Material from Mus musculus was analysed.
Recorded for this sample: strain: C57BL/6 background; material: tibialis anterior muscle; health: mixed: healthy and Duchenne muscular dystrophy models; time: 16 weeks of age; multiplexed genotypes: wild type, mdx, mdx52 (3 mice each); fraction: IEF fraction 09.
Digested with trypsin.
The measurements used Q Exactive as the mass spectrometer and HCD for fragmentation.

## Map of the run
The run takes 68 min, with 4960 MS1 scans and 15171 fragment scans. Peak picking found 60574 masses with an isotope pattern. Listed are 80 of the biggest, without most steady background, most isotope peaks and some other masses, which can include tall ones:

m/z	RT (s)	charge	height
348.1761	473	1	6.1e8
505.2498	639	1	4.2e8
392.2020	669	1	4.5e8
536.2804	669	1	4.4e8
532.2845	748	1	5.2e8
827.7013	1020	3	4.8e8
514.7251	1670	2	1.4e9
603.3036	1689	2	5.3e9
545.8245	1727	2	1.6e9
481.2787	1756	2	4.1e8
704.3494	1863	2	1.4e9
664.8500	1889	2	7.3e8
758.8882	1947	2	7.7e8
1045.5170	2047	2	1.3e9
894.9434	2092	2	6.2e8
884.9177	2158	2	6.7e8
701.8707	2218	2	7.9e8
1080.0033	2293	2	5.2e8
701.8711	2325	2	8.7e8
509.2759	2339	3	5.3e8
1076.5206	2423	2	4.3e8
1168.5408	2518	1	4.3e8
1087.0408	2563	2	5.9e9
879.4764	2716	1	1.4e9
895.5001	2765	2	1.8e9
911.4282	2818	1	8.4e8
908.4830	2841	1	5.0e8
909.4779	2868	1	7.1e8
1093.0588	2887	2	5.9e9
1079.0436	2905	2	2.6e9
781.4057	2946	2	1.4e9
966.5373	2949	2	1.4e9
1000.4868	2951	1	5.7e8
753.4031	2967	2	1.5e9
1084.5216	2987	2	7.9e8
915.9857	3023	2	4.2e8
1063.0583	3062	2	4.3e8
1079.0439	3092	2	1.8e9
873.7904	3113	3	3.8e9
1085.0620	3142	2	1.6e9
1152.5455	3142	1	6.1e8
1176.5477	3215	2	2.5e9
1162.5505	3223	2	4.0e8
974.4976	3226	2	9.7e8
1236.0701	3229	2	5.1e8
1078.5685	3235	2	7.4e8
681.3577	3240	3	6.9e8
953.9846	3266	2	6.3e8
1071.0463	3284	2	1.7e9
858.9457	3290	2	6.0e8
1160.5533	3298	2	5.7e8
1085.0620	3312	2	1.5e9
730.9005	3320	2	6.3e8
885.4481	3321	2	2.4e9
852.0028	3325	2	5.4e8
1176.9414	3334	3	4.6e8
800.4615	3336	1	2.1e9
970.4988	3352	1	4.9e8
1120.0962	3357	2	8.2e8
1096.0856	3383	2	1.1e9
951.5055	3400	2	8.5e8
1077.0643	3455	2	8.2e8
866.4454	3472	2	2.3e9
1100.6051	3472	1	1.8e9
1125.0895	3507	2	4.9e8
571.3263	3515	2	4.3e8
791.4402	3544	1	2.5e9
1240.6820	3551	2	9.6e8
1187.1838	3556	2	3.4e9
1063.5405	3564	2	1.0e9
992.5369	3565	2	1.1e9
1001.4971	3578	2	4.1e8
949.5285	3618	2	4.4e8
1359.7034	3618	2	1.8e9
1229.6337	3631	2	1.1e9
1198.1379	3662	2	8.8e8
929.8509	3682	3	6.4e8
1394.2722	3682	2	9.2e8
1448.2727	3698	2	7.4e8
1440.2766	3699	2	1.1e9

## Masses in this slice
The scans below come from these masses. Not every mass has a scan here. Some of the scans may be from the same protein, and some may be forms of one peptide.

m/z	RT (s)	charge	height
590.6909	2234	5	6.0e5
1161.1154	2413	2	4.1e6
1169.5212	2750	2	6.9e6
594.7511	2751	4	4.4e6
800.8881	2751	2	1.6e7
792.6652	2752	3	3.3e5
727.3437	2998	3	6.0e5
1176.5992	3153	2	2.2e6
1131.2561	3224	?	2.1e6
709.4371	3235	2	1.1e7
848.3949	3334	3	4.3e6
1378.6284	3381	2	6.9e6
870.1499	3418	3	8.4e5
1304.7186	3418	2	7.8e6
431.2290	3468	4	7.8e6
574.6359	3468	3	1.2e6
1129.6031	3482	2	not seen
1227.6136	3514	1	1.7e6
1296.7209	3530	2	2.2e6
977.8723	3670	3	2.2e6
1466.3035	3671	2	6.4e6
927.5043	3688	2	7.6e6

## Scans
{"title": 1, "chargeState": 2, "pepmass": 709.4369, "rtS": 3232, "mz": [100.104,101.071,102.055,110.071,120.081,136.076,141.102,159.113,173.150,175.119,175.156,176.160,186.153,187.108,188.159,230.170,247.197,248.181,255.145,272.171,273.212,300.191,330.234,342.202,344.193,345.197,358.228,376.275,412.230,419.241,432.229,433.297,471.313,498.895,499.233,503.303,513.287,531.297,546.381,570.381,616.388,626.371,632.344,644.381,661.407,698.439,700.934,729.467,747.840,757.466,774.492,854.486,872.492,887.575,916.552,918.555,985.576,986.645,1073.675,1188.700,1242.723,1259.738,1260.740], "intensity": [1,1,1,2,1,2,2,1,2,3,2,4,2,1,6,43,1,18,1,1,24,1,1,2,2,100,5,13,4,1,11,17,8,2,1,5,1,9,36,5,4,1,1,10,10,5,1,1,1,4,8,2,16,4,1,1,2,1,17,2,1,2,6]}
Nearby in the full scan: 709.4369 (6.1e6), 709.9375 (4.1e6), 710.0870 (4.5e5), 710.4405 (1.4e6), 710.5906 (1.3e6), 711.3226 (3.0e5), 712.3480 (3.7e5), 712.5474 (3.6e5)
Peptide candidates: {"[TMT6plex]-N[Deamidated]SVILDLGK[TMT6plex]": "very strong, 99%"}
Source protein: Myopalladin (Mypn, Q5DTJ9)
Labelled peaks: 345.197: b1, 230.170: cleaved tag, 546.381: y3, 433.297: y2, 1073.675: y8, 872.492: b6, 376.275: y1, 432.229: b2, 661.407: y4, 644.381: b4, 531.297: b3, 774.492: y5, 503.303: a3, 887.575: y6, 616.388: a4, 757.466: b5, 985.576: b7, 342.202: int ILD, 854.486: b6-H2O, 300.191: int SVI, 513.287: b3-H2O, 986.645: y7, 626.371: b4-H2O, 187.108: int SV, 729.467: a5, 159.113: int SV-CO

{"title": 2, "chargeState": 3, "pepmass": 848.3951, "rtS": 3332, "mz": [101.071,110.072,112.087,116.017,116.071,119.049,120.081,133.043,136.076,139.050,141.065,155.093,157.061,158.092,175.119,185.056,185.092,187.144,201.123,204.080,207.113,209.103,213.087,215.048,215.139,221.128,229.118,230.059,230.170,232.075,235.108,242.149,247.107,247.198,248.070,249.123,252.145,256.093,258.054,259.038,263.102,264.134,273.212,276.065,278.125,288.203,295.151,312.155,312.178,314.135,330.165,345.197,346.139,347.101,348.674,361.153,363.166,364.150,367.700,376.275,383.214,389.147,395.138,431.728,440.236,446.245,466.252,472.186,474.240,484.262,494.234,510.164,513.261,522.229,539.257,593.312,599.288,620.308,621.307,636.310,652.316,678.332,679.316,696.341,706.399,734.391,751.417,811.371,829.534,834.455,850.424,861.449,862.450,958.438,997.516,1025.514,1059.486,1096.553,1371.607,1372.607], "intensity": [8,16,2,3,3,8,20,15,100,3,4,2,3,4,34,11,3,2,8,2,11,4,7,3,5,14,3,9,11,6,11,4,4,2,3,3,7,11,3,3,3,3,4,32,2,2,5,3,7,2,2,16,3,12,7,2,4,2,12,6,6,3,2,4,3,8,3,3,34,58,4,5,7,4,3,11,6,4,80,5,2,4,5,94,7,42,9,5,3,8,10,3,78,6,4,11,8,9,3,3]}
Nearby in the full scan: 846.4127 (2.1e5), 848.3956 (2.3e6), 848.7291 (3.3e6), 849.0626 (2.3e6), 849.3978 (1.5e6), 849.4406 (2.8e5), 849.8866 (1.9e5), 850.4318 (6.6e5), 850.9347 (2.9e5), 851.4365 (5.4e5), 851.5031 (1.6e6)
Peptide candidates: {"[TMT6plex]-DEFLQYAC[Carbamidomethyl]DITFDPDTAHR": "very strong, 99%"}
Source protein: Tripartite motif-containing protein 16 (Trim16, Q99PP9)
Labelled peaks: 136.076: imm. Y, 696.341: y6, 621.307: b3, 862.450: b5, 484.262: y4, 734.391: b4, 175.119: y1, 474.240: b2, 276.065: int C[Carbamidomethyl]D, 120.081: imm. F, 345.197: b1, 110.072: imm. H, 133.043: imm. C(cam), 221.128: int TF-CO, 347.101: int AC[Carbamidomethyl]D, 230.170: cleaved tag, 1025.514: b6, 207.113: int YA-CO, 235.108: int YA, 593.312: a3, 1096.553: b7, 101.071: imm. Q, 1059.486: y9, 834.455: a5, 201.123: int DI-CO, 446.245: a2, 706.399: a4, 213.087: int DP, 312.178: y2, 348.674: y6++, 599.288: y5, 232.075: int AC[Carbamidomethyl], 958.438: y8, 383.214: y3, 679.316: y6-NH3, 510.164: int YAC[Carbamidomethyl]D, 811.371: y7, 295.151: y2-NH3, 215.139: int IT, 522.229: int PDTAH, 678.332: y6-H2O, 158.092: y1-NH3, 242.149: int LQ, 209.103: int AH, 997.516: a6, 363.166: int QYA, 389.147: int C[Carbamidomethyl]DI, 229.118: int DI, 185.092: int DP-CO, 1372.607: b9 isotope, 263.102: int FD, 1371.607: b9, 466.252: y4-H2O, 248.070: int C[Carbamidomethyl]D-CO, 346.139: int TFD-H2O, 312.155: int DIT-H2O, 249.123: int TF, 395.138: int YAC[Carbamidomethyl], 187.144: int IT-CO, 330.165: int DIT, 204.080: int AC[Carbamidomethyl]-CO, 364.150: int TFD, 112.087: imm. R-NH3, 314.135: int PDT

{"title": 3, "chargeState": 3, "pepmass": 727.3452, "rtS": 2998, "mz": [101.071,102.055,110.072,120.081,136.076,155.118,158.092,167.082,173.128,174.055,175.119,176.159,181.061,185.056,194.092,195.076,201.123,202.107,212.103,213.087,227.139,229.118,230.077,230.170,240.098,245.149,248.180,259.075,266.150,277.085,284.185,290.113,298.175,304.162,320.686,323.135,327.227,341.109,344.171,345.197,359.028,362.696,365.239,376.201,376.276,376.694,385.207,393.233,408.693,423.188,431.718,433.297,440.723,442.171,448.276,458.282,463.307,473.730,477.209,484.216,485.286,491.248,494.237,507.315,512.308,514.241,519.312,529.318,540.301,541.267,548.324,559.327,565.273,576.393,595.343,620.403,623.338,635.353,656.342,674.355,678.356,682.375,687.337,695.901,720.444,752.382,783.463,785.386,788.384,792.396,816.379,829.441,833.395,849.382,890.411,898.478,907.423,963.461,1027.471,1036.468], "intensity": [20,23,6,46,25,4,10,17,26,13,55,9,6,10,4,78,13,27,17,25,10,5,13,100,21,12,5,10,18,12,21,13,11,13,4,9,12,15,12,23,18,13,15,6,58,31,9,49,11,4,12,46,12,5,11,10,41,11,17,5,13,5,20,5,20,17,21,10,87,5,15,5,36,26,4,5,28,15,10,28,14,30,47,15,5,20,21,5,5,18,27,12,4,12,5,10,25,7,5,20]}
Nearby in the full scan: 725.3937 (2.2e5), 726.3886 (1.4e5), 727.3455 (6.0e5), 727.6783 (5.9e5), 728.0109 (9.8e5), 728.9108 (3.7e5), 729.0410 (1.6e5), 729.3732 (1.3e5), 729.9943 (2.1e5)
Peptide candidates: {"[TMT6plex]-YFM[Oxidation]EQTVEDNLAW[Trp->Kynurenin]ER": "strong, 90%"}
Source protein: Myomesin 2 (Myom2, Q14BI5)
Labelled peaks: 230.170: cleaved tag, 540.301: b2, 175.119: y1, 393.233: b1, 687.337: b3, 120.081: imm. F, 565.273: y4, 623.338: b3-CH4SO, 816.379: b4, 907.423: y7, 136.076: imm. Y, 102.055: imm. E, 494.237: y3, 512.308: a2, 101.071: imm. Q, 1036.468: y8, 752.382: b4-CH4SO, 792.396: y6, 477.209: y3-NH3, 365.239: a1, 678.356: y5, 304.162: y2, 158.092: y1-NH3, 788.384: a4, 1027.471: b6-H2O

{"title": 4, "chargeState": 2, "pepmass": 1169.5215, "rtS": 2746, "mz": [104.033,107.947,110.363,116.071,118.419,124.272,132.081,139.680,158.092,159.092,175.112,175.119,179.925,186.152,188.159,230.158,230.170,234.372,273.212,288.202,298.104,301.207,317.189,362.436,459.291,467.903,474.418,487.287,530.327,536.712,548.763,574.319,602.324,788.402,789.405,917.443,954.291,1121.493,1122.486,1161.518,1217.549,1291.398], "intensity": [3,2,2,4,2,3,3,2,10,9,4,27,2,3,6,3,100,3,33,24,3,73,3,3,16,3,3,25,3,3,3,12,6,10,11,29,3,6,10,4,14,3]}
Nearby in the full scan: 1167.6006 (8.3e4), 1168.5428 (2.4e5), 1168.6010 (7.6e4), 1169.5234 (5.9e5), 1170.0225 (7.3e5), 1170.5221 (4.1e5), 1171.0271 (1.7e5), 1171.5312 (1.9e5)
Peptide candidates: {"[TMT6plex]-AWSTGNC[Carbamidomethyl]DAGGDEWGQEIR": "very strong, 99%"}
Source protein: Serine/threonine-protein phosphatase CPPED1 (Cpped1, Q8BFS6)
Labelled peaks: 230.170: cleaved tag, 301.207: b1, 273.212: a1, 917.443: y7, 175.119: y1, 487.287: b2, 288.202: y2, 459.291: a2, 1217.549: y11, 574.319: b3, 788.402: y6, 158.092: y1-NH3, 159.092: imm. W, 602.324: y5, 1121.493: b8

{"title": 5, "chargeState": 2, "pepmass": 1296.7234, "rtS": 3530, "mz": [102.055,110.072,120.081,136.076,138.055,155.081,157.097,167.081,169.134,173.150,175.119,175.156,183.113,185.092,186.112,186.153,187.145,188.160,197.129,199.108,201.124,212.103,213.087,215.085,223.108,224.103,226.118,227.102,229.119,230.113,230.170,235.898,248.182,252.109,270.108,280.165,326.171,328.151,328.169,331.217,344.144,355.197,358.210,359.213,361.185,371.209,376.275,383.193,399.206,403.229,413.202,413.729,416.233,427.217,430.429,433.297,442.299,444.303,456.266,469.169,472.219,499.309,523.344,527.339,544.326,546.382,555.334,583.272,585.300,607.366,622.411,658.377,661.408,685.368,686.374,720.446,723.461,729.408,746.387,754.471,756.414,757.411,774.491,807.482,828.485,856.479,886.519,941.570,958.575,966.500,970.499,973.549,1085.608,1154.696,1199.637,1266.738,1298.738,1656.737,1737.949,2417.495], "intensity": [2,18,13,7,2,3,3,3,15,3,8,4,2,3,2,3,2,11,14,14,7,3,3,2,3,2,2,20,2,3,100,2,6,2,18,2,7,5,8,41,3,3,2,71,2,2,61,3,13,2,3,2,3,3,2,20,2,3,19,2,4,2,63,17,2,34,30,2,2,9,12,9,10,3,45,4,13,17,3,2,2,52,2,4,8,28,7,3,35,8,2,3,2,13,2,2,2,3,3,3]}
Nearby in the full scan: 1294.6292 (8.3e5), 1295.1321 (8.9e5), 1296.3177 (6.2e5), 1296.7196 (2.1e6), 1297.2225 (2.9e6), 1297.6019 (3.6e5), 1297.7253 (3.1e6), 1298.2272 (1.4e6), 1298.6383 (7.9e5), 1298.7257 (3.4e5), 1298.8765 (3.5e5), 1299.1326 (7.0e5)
Peptide candidates: {"[TMT6plex]-EPVMAVPGDLAEPVPSLDLGK[TMT6plex]": "very strong, 99%"}
Source protein: Myozenin-3 (Myoz3, Q8R4E4)
Labelled peaks: 230.170: cleaved tag, 359.213: b1, 376.275: y1, 757.411: b5, 686.374: b4, 331.217: a1, 958.575: y7, 546.382: y3, 555.334: b3, 856.479: b6, 433.297: y2, 227.102: int EP, 456.266: b2, 270.108: int PGD, 527.339: a3, 169.134: int PV-CO, 199.108: int EP-CO, 197.129: int PV, 399.206: int PVMA, 1154.696: y9, 661.408: y4, 658.377: a4, 828.485: a6, 328.169: int PVM, 326.171: int EPV, 201.124: int SL, 185.092: int PS, 167.081: int PS-H2O, 155.081: int PG, 413.202: int PSLD, 383.193: int PGDL, 157.097: int PS-CO, 183.113: int SL-H2O, 583.272: int PGDLAE, 102.055: imm. E, 229.119: int DL, 774.491: y5

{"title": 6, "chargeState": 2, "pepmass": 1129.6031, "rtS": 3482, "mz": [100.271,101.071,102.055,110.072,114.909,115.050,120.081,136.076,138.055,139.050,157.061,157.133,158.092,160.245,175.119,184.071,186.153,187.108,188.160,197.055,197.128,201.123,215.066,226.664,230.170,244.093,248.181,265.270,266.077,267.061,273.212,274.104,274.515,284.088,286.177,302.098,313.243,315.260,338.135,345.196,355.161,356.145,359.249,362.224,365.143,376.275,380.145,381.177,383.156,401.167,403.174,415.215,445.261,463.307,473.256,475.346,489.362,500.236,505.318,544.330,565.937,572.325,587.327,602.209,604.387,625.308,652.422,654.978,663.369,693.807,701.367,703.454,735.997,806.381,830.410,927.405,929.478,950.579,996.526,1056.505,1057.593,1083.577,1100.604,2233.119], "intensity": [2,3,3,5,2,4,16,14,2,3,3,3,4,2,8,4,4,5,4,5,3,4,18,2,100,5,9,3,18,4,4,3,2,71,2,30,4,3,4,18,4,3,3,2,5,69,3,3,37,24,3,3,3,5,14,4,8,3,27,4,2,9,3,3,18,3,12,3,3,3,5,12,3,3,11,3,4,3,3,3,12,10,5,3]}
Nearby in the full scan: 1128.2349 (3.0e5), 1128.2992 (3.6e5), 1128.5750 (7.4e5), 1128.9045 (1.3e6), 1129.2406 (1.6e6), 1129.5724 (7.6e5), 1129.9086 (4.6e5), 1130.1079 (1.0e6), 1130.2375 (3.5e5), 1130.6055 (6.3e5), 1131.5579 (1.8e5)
Peptide candidates: {"[TMT6plex]-DQVEEVTYDVAQYIK[TMT6plex]": "very strong, 99%"}
Source protein: Ras association domain-containing protein 2 (Rassf2, Q8BMS9)
Labelled peaks: 230.170: cleaved tag, 376.275: y1, 345.196: b1, 473.256: b2, 136.076: imm. Y, 652.422: y3, 830.410: b5, 572.325: b3, 489.362: y2, 701.367: b4, 929.478: b6, 544.330: a3, 445.261: a2, 950.579: y6, 359.249: y1-NH3, 102.055: imm. E, 380.145: int TYD, 101.071: imm. Q

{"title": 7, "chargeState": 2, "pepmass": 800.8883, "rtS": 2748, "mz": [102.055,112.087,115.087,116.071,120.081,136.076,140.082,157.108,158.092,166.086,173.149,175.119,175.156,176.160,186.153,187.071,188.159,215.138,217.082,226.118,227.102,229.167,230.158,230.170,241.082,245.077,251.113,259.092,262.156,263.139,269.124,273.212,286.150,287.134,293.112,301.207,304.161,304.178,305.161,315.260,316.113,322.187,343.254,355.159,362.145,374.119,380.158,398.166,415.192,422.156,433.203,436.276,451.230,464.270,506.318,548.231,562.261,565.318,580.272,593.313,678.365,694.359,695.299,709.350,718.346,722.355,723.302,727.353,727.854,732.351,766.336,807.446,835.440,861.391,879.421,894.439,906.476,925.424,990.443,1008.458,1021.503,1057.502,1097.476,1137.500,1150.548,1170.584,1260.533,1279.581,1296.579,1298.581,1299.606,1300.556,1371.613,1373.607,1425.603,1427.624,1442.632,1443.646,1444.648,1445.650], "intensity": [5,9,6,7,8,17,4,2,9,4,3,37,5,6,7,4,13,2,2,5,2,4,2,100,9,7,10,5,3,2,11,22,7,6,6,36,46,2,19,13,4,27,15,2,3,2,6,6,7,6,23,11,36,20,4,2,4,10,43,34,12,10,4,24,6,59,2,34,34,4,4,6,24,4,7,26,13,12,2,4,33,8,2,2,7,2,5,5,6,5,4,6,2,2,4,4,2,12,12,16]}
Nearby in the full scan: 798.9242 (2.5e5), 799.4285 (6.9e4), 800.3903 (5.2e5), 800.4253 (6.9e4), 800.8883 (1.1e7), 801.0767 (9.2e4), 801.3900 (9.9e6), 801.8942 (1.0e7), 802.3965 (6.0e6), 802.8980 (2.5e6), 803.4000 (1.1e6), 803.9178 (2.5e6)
Peptide candidates: {"[TMT6plex]-AYEEIADEERF": "very strong, 99%"}
Source protein: Myomesin 2 (Myom2, Q14BI5)
Labelled peaks: 230.170: cleaved tag, 722.355: b4, 580.272: y4, 301.207: b1, 451.230: y3, 593.313: b3, 1021.503: b7, 322.187: y2, 835.440: b5, 273.212: a1, 464.270: b2, 305.161: y2-NH3, 136.076: imm. Y, 906.476: b6, 436.276: a2, 694.359: a4, 565.318: a3, 112.087: imm. R-NH3, 241.082: int EE-H2O, 120.081: imm. F, 415.192: int EER, 879.421: y7, 1150.548: b8, 245.077: int DE, 286.150: int ER, 718.346: b10++, 293.112: int YE, 1300.556: y10, 807.446: a5, 422.156: int YEE, 102.055: imm. E, 259.092: int EE, 1279.581: b9, 562.261: y4-H2O, 187.071: int AD, 166.086: y1, 766.336: y6, 1008.458: y8, 695.299: y5, 316.113: int ADE, 990.443: y8-H2O, 304.178: y2-H2O, 217.082: int DE-CO, 374.119: int DEE, 1137.500: y9

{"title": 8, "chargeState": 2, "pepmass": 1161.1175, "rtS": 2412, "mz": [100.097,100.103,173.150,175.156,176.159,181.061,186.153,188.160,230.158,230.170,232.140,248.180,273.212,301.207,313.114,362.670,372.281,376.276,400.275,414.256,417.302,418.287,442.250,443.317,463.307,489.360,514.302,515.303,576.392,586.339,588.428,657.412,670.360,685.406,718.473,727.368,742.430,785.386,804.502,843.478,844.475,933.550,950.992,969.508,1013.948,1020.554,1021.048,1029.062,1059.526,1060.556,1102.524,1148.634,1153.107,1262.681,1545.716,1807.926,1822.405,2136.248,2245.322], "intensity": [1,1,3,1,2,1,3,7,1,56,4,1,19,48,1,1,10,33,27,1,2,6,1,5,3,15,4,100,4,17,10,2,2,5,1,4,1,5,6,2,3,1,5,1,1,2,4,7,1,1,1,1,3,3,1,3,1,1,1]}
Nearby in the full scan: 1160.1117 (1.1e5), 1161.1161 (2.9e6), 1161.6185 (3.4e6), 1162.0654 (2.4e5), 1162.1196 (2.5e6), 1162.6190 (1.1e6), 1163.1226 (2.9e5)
Peptide candidates: {"[TMT6plex]-AVN[Deamidated]AVGTSENSQESEVIK[TMT6plex]": "very strong, 99%"}
Source protein: Myomesin 2 (Myom2, Q14BI5)
Labelled peaks: 515.303: b3, 230.170: cleaved tag, 301.207: b1, 376.276: y1, 400.275: b2, 273.212: a1, 586.339: b4, 489.360: y2, 372.281: a2, 588.428: y3, 804.502: y5, 685.406: b5, 1262.681: y9, 657.412: a5, 843.478: b7, 1148.634: y8, 742.430: b6, 933.550: y6

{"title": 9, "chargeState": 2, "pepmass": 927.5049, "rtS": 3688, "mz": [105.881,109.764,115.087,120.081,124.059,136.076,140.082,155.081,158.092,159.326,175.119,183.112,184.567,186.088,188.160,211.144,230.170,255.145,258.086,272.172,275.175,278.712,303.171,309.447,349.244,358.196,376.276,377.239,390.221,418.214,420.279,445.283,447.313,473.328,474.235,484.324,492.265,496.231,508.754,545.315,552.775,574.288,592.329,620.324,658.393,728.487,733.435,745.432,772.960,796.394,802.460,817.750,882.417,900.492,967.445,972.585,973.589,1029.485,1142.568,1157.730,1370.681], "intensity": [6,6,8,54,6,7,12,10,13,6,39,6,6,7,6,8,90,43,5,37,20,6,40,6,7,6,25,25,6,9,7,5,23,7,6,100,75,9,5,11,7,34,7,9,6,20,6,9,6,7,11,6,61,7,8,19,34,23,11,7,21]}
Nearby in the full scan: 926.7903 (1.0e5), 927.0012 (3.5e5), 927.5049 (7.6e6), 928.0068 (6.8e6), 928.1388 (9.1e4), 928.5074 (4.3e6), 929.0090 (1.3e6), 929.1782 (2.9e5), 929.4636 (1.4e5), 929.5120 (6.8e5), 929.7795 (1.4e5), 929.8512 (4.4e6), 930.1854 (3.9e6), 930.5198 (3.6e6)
Peptide candidates: {"[TMT6plex]-FDQFDFLIDIVPR": "very strong, 99%"}
Source protein: Nuclear transcription factor Y subunit gamma (Nfyc, P70353)
Labelled peaks: 484.324: y4, 230.170: cleaved tag, 492.265: b2, 882.417: b5, 120.081: imm. F, 255.145: y2-NH3, 175.119: y1, 272.172: y2, 377.239: b1, 1029.485: b6, 1370.681: b9, 972.585: y8, 158.092: y1-NH3, 1142.568: b7, 620.324: b3, 349.244: a1, 592.329: a3

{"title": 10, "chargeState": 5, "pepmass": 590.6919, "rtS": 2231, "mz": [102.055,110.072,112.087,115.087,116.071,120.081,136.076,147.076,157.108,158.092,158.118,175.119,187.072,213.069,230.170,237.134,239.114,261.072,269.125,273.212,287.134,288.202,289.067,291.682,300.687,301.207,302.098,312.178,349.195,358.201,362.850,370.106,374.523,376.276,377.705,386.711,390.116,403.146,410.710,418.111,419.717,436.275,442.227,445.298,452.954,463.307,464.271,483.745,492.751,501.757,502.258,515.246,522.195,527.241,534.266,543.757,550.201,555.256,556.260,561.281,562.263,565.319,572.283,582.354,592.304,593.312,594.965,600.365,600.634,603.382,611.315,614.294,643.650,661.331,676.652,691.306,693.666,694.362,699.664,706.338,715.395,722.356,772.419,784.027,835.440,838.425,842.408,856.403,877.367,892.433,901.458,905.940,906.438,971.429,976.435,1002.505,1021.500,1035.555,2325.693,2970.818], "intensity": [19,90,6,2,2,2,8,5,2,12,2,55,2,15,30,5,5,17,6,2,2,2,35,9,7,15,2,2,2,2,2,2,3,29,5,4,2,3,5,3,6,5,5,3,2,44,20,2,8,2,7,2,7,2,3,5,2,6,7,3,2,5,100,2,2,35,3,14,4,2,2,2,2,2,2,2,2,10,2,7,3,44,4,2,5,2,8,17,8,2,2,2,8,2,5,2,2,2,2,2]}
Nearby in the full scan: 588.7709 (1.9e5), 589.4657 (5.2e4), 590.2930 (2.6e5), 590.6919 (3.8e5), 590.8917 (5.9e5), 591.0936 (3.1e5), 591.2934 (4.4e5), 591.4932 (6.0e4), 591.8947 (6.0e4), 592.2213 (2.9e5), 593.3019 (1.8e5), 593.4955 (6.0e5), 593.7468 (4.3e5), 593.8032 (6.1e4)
Against scan 7, the neutral mass is about 1348.66 Da heavier. Recurring here: that scan's b1, b2, b3, b4, b5 and b7.
Peptide candidates: {"[TMT6plex]-AYEEIADEERFEVHTEGDHSK[TMT6plex]": "very strong, 99%"}
Source protein: Myomesin 2 (Myom2, Q14BI5)
Labelled peaks: 110.072: imm. H, 722.356: b4, 463.307: y2, 593.312: b3, 230.170: cleaved tag, 376.276: y1, 464.271: b2, 102.055: imm. E, 856.403: b12++, 301.207: b1, 600.365: y3, 694.362: a4, 291.682: y3-H2O++, 492.751: y7-H2O++, 136.076: imm. Y, 300.687: y3++, 112.087: imm. R-NH3, 436.275: a2, 565.319: a3, 835.440: b5, 442.227: y6-H2O++, 237.134: int VH, 239.114: int HT, 377.705: y5-H2O++, 600.634: y13+++, 772.419: y5, 386.711: y5++, 445.298: y2-H2O, 715.395: y4, 561.281: y8-H2O++, 403.146: int TEGD, 784.027: b18+++, 582.354: y3-H2O, 358.201: y4++, 349.195: y4-H2O++, 901.458: y6, 905.940: b13++, 120.081: imm. F, 562.263: int EERF, 501.757: y7++, 1021.500: b7, 273.212: a1, 1002.505: y7, 643.650: y14+++, 187.072: int AD, 302.098: int EGD

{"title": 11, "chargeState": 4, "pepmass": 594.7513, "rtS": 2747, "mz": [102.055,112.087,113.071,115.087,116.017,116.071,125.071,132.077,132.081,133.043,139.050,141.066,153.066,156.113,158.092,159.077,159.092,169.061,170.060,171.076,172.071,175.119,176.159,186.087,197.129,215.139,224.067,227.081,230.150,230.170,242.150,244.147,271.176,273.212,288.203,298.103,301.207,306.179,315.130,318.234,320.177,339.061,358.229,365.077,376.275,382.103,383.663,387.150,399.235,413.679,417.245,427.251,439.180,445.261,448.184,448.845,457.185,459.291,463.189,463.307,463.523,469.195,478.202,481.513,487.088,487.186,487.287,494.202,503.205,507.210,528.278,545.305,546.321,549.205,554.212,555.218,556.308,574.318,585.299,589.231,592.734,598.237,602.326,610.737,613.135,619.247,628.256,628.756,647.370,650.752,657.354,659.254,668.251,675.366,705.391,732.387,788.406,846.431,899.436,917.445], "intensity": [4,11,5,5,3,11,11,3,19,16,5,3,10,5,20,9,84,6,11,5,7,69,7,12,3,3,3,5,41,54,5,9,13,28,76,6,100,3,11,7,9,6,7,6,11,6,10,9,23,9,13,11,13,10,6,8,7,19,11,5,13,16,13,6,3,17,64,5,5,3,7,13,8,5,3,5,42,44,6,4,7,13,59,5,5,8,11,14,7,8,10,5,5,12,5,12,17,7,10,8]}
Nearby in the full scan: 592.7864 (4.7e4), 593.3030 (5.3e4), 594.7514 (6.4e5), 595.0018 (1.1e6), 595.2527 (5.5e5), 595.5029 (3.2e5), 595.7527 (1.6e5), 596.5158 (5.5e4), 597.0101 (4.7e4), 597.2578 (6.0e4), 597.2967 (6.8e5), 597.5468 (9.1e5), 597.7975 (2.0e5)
Relative to scan 4, this peptide measures about 37.95 Da heavier. Recurring here: scan 4's b1, b2, b3, y1, y2, y5 and y6.
Peptide candidates: {"[TMT6plex]-AWSTGNC[Carbamidomethyl]DAGGDEWGQEIR with a calcium ion in place of two protons (+37.947 Da); the site is not settled": "strong, 90%"}
Source protein: Serine/threonine-protein phosphatase CPPED1 (Cpped1, Q8BFS6)
Labelled peaks: 301.207: b1, 159.092: imm. W, 288.203: y2, 175.119: y1, 487.287: b2, 602.326: y5, 230.170: cleaved tag, 574.318: b3, 556.308: b3-H2O, 273.212: a1, 399.235: y3-H2O, 158.092: y1-NH3, 459.291: a2, 788.406: y6, 133.043: imm. C(cam), 469.195: y7-H2O++, 628.756: y11++ isotope, 545.305: y4, 417.245: y3, 271.176: y2-NH3, 478.202: y7++, 675.366: b4, 186.087: int GQ, 732.387: b5, 628.256: y11++, 315.130: int GQE, 112.087: imm. R-NH3, 657.354: b4-H2O, 159.077: int TG, 546.321: a3, 619.247: y11-H2O++, 172.071: int GN, 647.370: a4, 528.278: y4-NH3, 592.734: y10++, 846.431: b6, 585.299: y5-NH3, 555.218: y9-H2O++, 102.055: imm. E, 141.066: int TG-H2O

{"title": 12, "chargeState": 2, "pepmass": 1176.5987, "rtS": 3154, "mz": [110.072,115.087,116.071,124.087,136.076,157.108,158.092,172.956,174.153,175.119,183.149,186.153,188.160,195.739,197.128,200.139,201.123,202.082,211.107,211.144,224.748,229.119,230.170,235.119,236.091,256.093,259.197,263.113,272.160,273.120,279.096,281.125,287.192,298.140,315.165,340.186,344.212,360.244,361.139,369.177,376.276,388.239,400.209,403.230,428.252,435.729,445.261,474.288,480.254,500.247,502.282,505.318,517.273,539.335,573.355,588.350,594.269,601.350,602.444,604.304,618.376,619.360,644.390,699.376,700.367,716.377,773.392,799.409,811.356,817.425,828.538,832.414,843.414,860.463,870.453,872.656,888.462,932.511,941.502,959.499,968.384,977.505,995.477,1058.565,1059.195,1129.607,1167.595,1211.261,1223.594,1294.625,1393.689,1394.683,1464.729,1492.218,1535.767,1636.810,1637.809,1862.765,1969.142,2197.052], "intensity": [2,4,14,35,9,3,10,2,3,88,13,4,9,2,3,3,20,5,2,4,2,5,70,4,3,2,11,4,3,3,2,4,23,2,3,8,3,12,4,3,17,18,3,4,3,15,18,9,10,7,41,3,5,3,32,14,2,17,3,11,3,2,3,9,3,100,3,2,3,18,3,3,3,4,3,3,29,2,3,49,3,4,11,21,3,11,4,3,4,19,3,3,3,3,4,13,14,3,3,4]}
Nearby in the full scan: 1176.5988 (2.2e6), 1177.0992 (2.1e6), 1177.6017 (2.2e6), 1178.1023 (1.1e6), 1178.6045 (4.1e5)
Peptide candidates: unidentified

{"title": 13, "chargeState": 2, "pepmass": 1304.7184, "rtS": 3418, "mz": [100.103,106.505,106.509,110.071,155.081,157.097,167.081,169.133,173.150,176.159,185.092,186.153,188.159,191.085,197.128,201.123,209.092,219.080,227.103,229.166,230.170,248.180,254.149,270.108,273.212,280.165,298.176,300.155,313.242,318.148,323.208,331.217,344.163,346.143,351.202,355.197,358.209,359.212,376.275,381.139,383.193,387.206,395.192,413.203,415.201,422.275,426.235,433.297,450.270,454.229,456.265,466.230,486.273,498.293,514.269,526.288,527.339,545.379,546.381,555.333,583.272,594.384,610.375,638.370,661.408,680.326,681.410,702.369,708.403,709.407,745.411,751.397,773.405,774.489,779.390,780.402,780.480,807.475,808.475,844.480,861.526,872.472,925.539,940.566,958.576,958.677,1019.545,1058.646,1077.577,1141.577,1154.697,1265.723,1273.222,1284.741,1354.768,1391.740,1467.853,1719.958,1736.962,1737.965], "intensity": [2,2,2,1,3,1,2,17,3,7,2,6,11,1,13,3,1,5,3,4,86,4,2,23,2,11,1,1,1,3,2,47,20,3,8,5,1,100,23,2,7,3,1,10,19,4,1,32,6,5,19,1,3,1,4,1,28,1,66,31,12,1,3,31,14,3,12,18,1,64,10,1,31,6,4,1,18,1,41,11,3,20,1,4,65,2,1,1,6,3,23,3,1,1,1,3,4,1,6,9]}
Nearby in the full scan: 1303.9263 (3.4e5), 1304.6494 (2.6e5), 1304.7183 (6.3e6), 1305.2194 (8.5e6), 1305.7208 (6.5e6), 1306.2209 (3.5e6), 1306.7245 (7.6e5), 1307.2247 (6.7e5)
Relative to scan 5, the neutral mass is about 15.99 Da heavier. Shared peaks include that scan's b3, y1, y2, y3, y4, y5, y7 and y9. Shifted by that mass: scan 5's b4 to 702.369, b5 to 773.405, b6 to 872.472.
Peptide candidates: {"[TMT6plex]-EPVM[Oxidation]AVPGDLAEPVPSLDLGK[TMT6plex]": "very strong, 99%"}
Source protein: Myozenin-3 (Myoz3, Q8R4E4)
Labelled peaks: 359.212: b1, 230.170: cleaved tag, 546.381: y3, 958.576: y7, 709.407: b5-CH4SO, 331.217: a1, 808.475: b6-CH4SO, 433.297: y2, 773.405: b5, 638.370: b4-CH4SO, 555.333: b3, 527.339: a3, 376.275: y1, 270.108: int PGD, 1154.697: y9, 344.163: int PVM[Oxidation], 872.472: b6, 456.265: b2, 415.201: int PVM[Oxidation]A, 702.369: b4, 169.133: int PV-CO, 661.408: y4, 197.128: int PV, 583.272: int PGDLAE, 844.480: a6, 280.165: int PSL-H2O, 745.411: a5, 413.203: int PSLD, 1737.965: y15 isotope, 383.193: int PGDL, 1736.962: y15, 774.489: y5, 1077.577: b9-CH4SO, 219.080: int M[Oxidation]A, 454.229: int PGDLA, 514.269: int PVM[Oxidation]AV, 1467.853: y12, 940.566: y7-H2O, 227.103: int EP, 201.123: int SL, 861.526: y6, 1265.723: y10-H2O, 155.081: int PG, 318.148: int VM[Oxidation]A, 1141.577: b9, 185.092: int PS, 254.149: int VPG, 167.081: int PS-H2O, 209.092: int EP-H2O, 191.085: int M[Oxidation]A-CO, 1354.768: y11, 157.097: int PS-CO, 298.176: int PSL, 526.288: int PSLDL, 300.155: int DLA

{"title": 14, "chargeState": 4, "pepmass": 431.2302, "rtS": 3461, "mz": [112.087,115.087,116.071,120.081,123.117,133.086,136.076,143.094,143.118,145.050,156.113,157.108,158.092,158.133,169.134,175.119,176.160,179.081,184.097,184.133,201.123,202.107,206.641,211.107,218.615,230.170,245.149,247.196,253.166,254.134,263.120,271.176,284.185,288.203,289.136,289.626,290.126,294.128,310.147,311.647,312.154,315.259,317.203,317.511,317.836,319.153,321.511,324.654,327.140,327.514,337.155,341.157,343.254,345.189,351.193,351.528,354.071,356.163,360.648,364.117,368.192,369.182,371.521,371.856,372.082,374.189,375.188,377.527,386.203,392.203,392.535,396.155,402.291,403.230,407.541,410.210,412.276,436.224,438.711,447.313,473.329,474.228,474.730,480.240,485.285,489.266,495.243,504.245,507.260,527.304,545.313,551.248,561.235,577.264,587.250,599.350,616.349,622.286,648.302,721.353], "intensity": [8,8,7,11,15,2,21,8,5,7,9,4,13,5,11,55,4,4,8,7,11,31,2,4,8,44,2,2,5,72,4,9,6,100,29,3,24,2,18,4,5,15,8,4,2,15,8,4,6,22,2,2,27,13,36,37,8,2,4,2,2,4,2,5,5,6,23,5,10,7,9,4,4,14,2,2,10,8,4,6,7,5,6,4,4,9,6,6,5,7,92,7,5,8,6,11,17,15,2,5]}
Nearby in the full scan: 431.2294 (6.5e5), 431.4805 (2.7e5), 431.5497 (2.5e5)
Peptide candidates: {"[TMT6plex]-ISDAVAALDPVDLR plus a potassium ion in place of a proton (+37.956 Da), site not determined": "strong, 90%"}
Source protein: Myomesin 2 (Myom2, Q14BI5)
Labelled peaks: 288.203: y2, 545.313: b3, 175.119: y1, 230.170: cleaved tag, 343.254: b1, 616.349: b4, 315.259: a1, 403.230: y3, 158.092: y1-NH3, 599.350: y5, 412.276: b2-H2O, 386.203: y3-NH3, 271.176: y2-NH3, 112.087: imm. R-NH3, 527.304: b3-H2O, 504.245: y9++, 495.243: y9-H2O++, 312.154: int PVD, 157.108: y1-H2O, 402.291: a2

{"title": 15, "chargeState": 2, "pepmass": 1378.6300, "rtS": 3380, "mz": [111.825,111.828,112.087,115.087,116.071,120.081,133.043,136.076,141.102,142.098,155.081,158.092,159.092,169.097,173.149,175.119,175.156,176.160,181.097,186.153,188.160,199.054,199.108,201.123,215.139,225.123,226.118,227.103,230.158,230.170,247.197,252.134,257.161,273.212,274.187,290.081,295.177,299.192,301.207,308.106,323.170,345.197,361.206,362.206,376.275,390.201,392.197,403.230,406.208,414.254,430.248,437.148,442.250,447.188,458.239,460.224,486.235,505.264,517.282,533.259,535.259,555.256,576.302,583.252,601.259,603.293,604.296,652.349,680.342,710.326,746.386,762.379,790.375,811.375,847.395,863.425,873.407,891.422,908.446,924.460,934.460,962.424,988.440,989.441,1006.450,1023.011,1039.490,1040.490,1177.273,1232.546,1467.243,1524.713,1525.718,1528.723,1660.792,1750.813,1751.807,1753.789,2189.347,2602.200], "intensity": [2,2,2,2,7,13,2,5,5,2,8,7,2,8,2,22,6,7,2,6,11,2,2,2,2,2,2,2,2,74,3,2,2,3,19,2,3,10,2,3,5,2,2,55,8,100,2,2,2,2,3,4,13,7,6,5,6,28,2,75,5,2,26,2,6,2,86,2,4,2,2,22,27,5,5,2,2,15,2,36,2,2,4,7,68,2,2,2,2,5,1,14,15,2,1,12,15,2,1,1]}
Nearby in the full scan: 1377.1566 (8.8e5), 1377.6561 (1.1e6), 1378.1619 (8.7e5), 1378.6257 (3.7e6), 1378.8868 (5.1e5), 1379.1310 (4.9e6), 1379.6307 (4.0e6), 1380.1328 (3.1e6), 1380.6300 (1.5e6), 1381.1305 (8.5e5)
Peptide candidates: {"[TMT6plex]-C[Carbamidomethyl]E[Methyl]AWTDPEPGPAYDLTFC[Carbamidomethyl]EVR": "strong, 90%"}
Source protein: Myomesin 2 (Myom2, Q14BI5)
Labelled peaks: 390.201: b1, 604.296: b3, 533.259: b2, 230.170: cleaved tag, 1006.450: b6, 362.206: a1, 924.460: y7, 505.264: a2, 790.375: b4, 576.302: a3, 175.119: y1, 762.379: a4, 274.187: y2, 891.422: b5, 1525.718: y13 isotope, 1751.807: y15 isotope, 1524.713: y13, 120.081: imm. F, 1750.813: y15, 155.081: int PG, 169.097: int PA, 447.188: int PAYD, 158.092: y1-NH3, 486.235: int PGPAY, 601.259: int PGPAYD, 1232.546: b8, 136.076: imm. Y, 811.375: y6, 323.170: int PGPA, 141.102: int PA-CO, 988.440: b6-H2O, 437.148: int FC[Carbamidomethyl]E, 308.106: int FC[Carbamidomethyl], 159.092: imm. W, 710.326: y5, 112.087: imm. R-NH3, 290.081: int C[Carbamidomethyl]E, 199.108: int PE-CO, 863.425: a5, 227.103: int PE, 873.407: b5-H2O, 257.161: y2-NH3, 1040.490: y8 isotope, 1039.490: y8, 133.043: imm. C(cam), 226.118: int GPA, 252.134: int PGP, 215.139: int LT, 403.230: y3

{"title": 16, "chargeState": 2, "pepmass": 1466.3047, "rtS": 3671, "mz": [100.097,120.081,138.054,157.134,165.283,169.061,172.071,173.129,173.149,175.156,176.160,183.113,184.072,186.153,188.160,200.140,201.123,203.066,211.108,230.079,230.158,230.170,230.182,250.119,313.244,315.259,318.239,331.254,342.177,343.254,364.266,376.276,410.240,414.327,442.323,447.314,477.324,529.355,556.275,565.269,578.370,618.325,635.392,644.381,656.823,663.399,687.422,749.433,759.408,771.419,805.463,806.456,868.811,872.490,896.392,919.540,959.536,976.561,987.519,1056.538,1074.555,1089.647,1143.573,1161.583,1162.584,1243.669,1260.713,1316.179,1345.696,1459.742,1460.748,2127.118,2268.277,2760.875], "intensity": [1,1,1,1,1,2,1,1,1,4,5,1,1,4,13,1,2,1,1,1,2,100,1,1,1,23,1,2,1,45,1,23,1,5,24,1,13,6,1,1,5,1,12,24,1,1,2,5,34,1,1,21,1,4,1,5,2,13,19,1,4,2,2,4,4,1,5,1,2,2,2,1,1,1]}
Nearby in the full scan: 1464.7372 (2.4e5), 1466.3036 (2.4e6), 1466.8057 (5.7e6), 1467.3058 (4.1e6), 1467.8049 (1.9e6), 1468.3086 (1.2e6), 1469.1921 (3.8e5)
Peptide candidates: {"[TMT6plex]-LVSDDLDSSLANLVGNLGIGNGTTK[TMT6plex]": "very strong, 99%"}
Source protein: Phosphatidylinositol-binding clathrin assembly protein (Picalm, Q7M6Y3)
Labelled peaks: 230.170: cleaved tag, 343.254: b1, 759.408: b5, 644.381: b4, 442.323: b2, 315.259: a1, 376.276: y1, 806.456: y6, 987.519: b7, 976.561: y8, 477.324: y2, 635.392: y4, 529.355: b3, 578.370: y3, 414.327: a2, 749.433: y5, 1260.713: y11, 919.540: y7, 1074.555: b8, 1162.584: b9 isotope, 1161.583: b9, 872.490: b6, 1143.573: b9-H2O, 1345.696: b11, 1460.748: b12 isotope, 959.536: y8-NH3, 1089.647: y9, 1459.742: b12, 201.123: int SL, 1056.538: b8-H2O, 173.129: int SL-CO, 203.066: int SD, 183.113: int SL-H2O, 342.177: int GNLG, 172.071: int GN

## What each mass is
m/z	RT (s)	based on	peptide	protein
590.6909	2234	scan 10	[TMT6plex]-AYEEIADEERFEVHTEGDHSK[TMT6plex]	Myom2
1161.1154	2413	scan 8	[TMT6plex]-AVN[Deamidated]AVGTSENSQESEVIK[TMT6plex]	Myom2
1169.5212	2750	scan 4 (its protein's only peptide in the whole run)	[TMT6plex]-AWSTGNC[Carbamidomethyl]DAGGDEWGQEIR	Cpped1 (rests on one peptide)
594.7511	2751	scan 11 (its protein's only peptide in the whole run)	[TMT6plex]-AWSTGNC[Carbamidomethyl]DAGGDEWGQEIR plus a calcium ion in place of two protons (+37.947 Da), site not determined	Cpped1 (rests on one peptide)
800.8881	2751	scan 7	[TMT6plex]-AYEEIADEERF	Myom2
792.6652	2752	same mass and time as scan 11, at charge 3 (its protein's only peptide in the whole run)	[TMT6plex]-AWSTGNC[Carbamidomethyl]DAGGDEWGQEIR with a calcium ion in place of two protons (+37.947 Da); the site is not settled	Cpped1 (rests on one peptide)
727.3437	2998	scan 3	[TMT6plex]-YFM[Oxidation]EQTVEDNLAW[Trp->Kynurenin]ER	Myom2
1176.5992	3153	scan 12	no label	-
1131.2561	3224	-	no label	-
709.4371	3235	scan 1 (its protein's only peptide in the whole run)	[TMT6plex]-N[Deamidated]SVILDLGK[TMT6plex]	Mypn (rests on one peptide)
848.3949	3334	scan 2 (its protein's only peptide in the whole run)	[TMT6plex]-DEFLQYAC[Carbamidomethyl]DITFDPDTAHR	Trim16 (rests on one peptide)
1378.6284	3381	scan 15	[TMT6plex]-C[Carbamidomethyl]E[Methyl]AWTDPEPGPAYDLTFC[Carbamidomethyl]EVR	Myom2
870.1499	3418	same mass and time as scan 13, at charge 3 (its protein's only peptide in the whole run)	[TMT6plex]-EPVM[Oxidation]AVPGDLAEPVPSLDLGK[TMT6plex]	Myoz3 (rests on one peptide)
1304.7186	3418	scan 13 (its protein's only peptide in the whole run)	[TMT6plex]-EPVM[Oxidation]AVPGDLAEPVPSLDLGK[TMT6plex]	Myoz3 (rests on one peptide)
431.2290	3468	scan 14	[TMT6plex]-ISDAVAALDPVDLR with a potassium ion in place of a proton (+37.956 Da); the site is not settled	Myom2
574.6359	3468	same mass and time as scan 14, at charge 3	[TMT6plex]-ISDAVAALDPVDLR + a potassium ion in place of a proton (+37.956 Da) (site open)	Myom2
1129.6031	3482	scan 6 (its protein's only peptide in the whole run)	[TMT6plex]-DQVEEVTYDVAQYIK[TMT6plex]	Rassf2 (rests on one peptide)
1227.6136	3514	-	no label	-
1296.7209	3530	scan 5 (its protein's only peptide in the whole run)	[TMT6plex]-EPVMAVPGDLAEPVPSLDLGK[TMT6plex]	Myoz3 (rests on one peptide)
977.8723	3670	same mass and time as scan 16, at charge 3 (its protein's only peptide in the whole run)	[TMT6plex]-LVSDDLDSSLANLVGNLGIGNGTTK[TMT6plex]	Picalm (rests on one peptide)
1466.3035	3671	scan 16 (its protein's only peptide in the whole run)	[TMT6plex]-LVSDDLDSSLANLVGNLGIGNGTTK[TMT6plex]	Picalm (rests on one peptide)
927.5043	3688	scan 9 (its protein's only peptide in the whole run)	[TMT6plex]-FDQFDFLIDIVPR	Nfyc (rests on one peptide)

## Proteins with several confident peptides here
- Scans 3, 7, 8, 10, 14 and 15: 6 peptides of Myomesin 2 (Myom2, Q14BI5). These scans cover residues 129-143, 471-484, 686-703, 805-825 and 946-966 of its 1463 residues.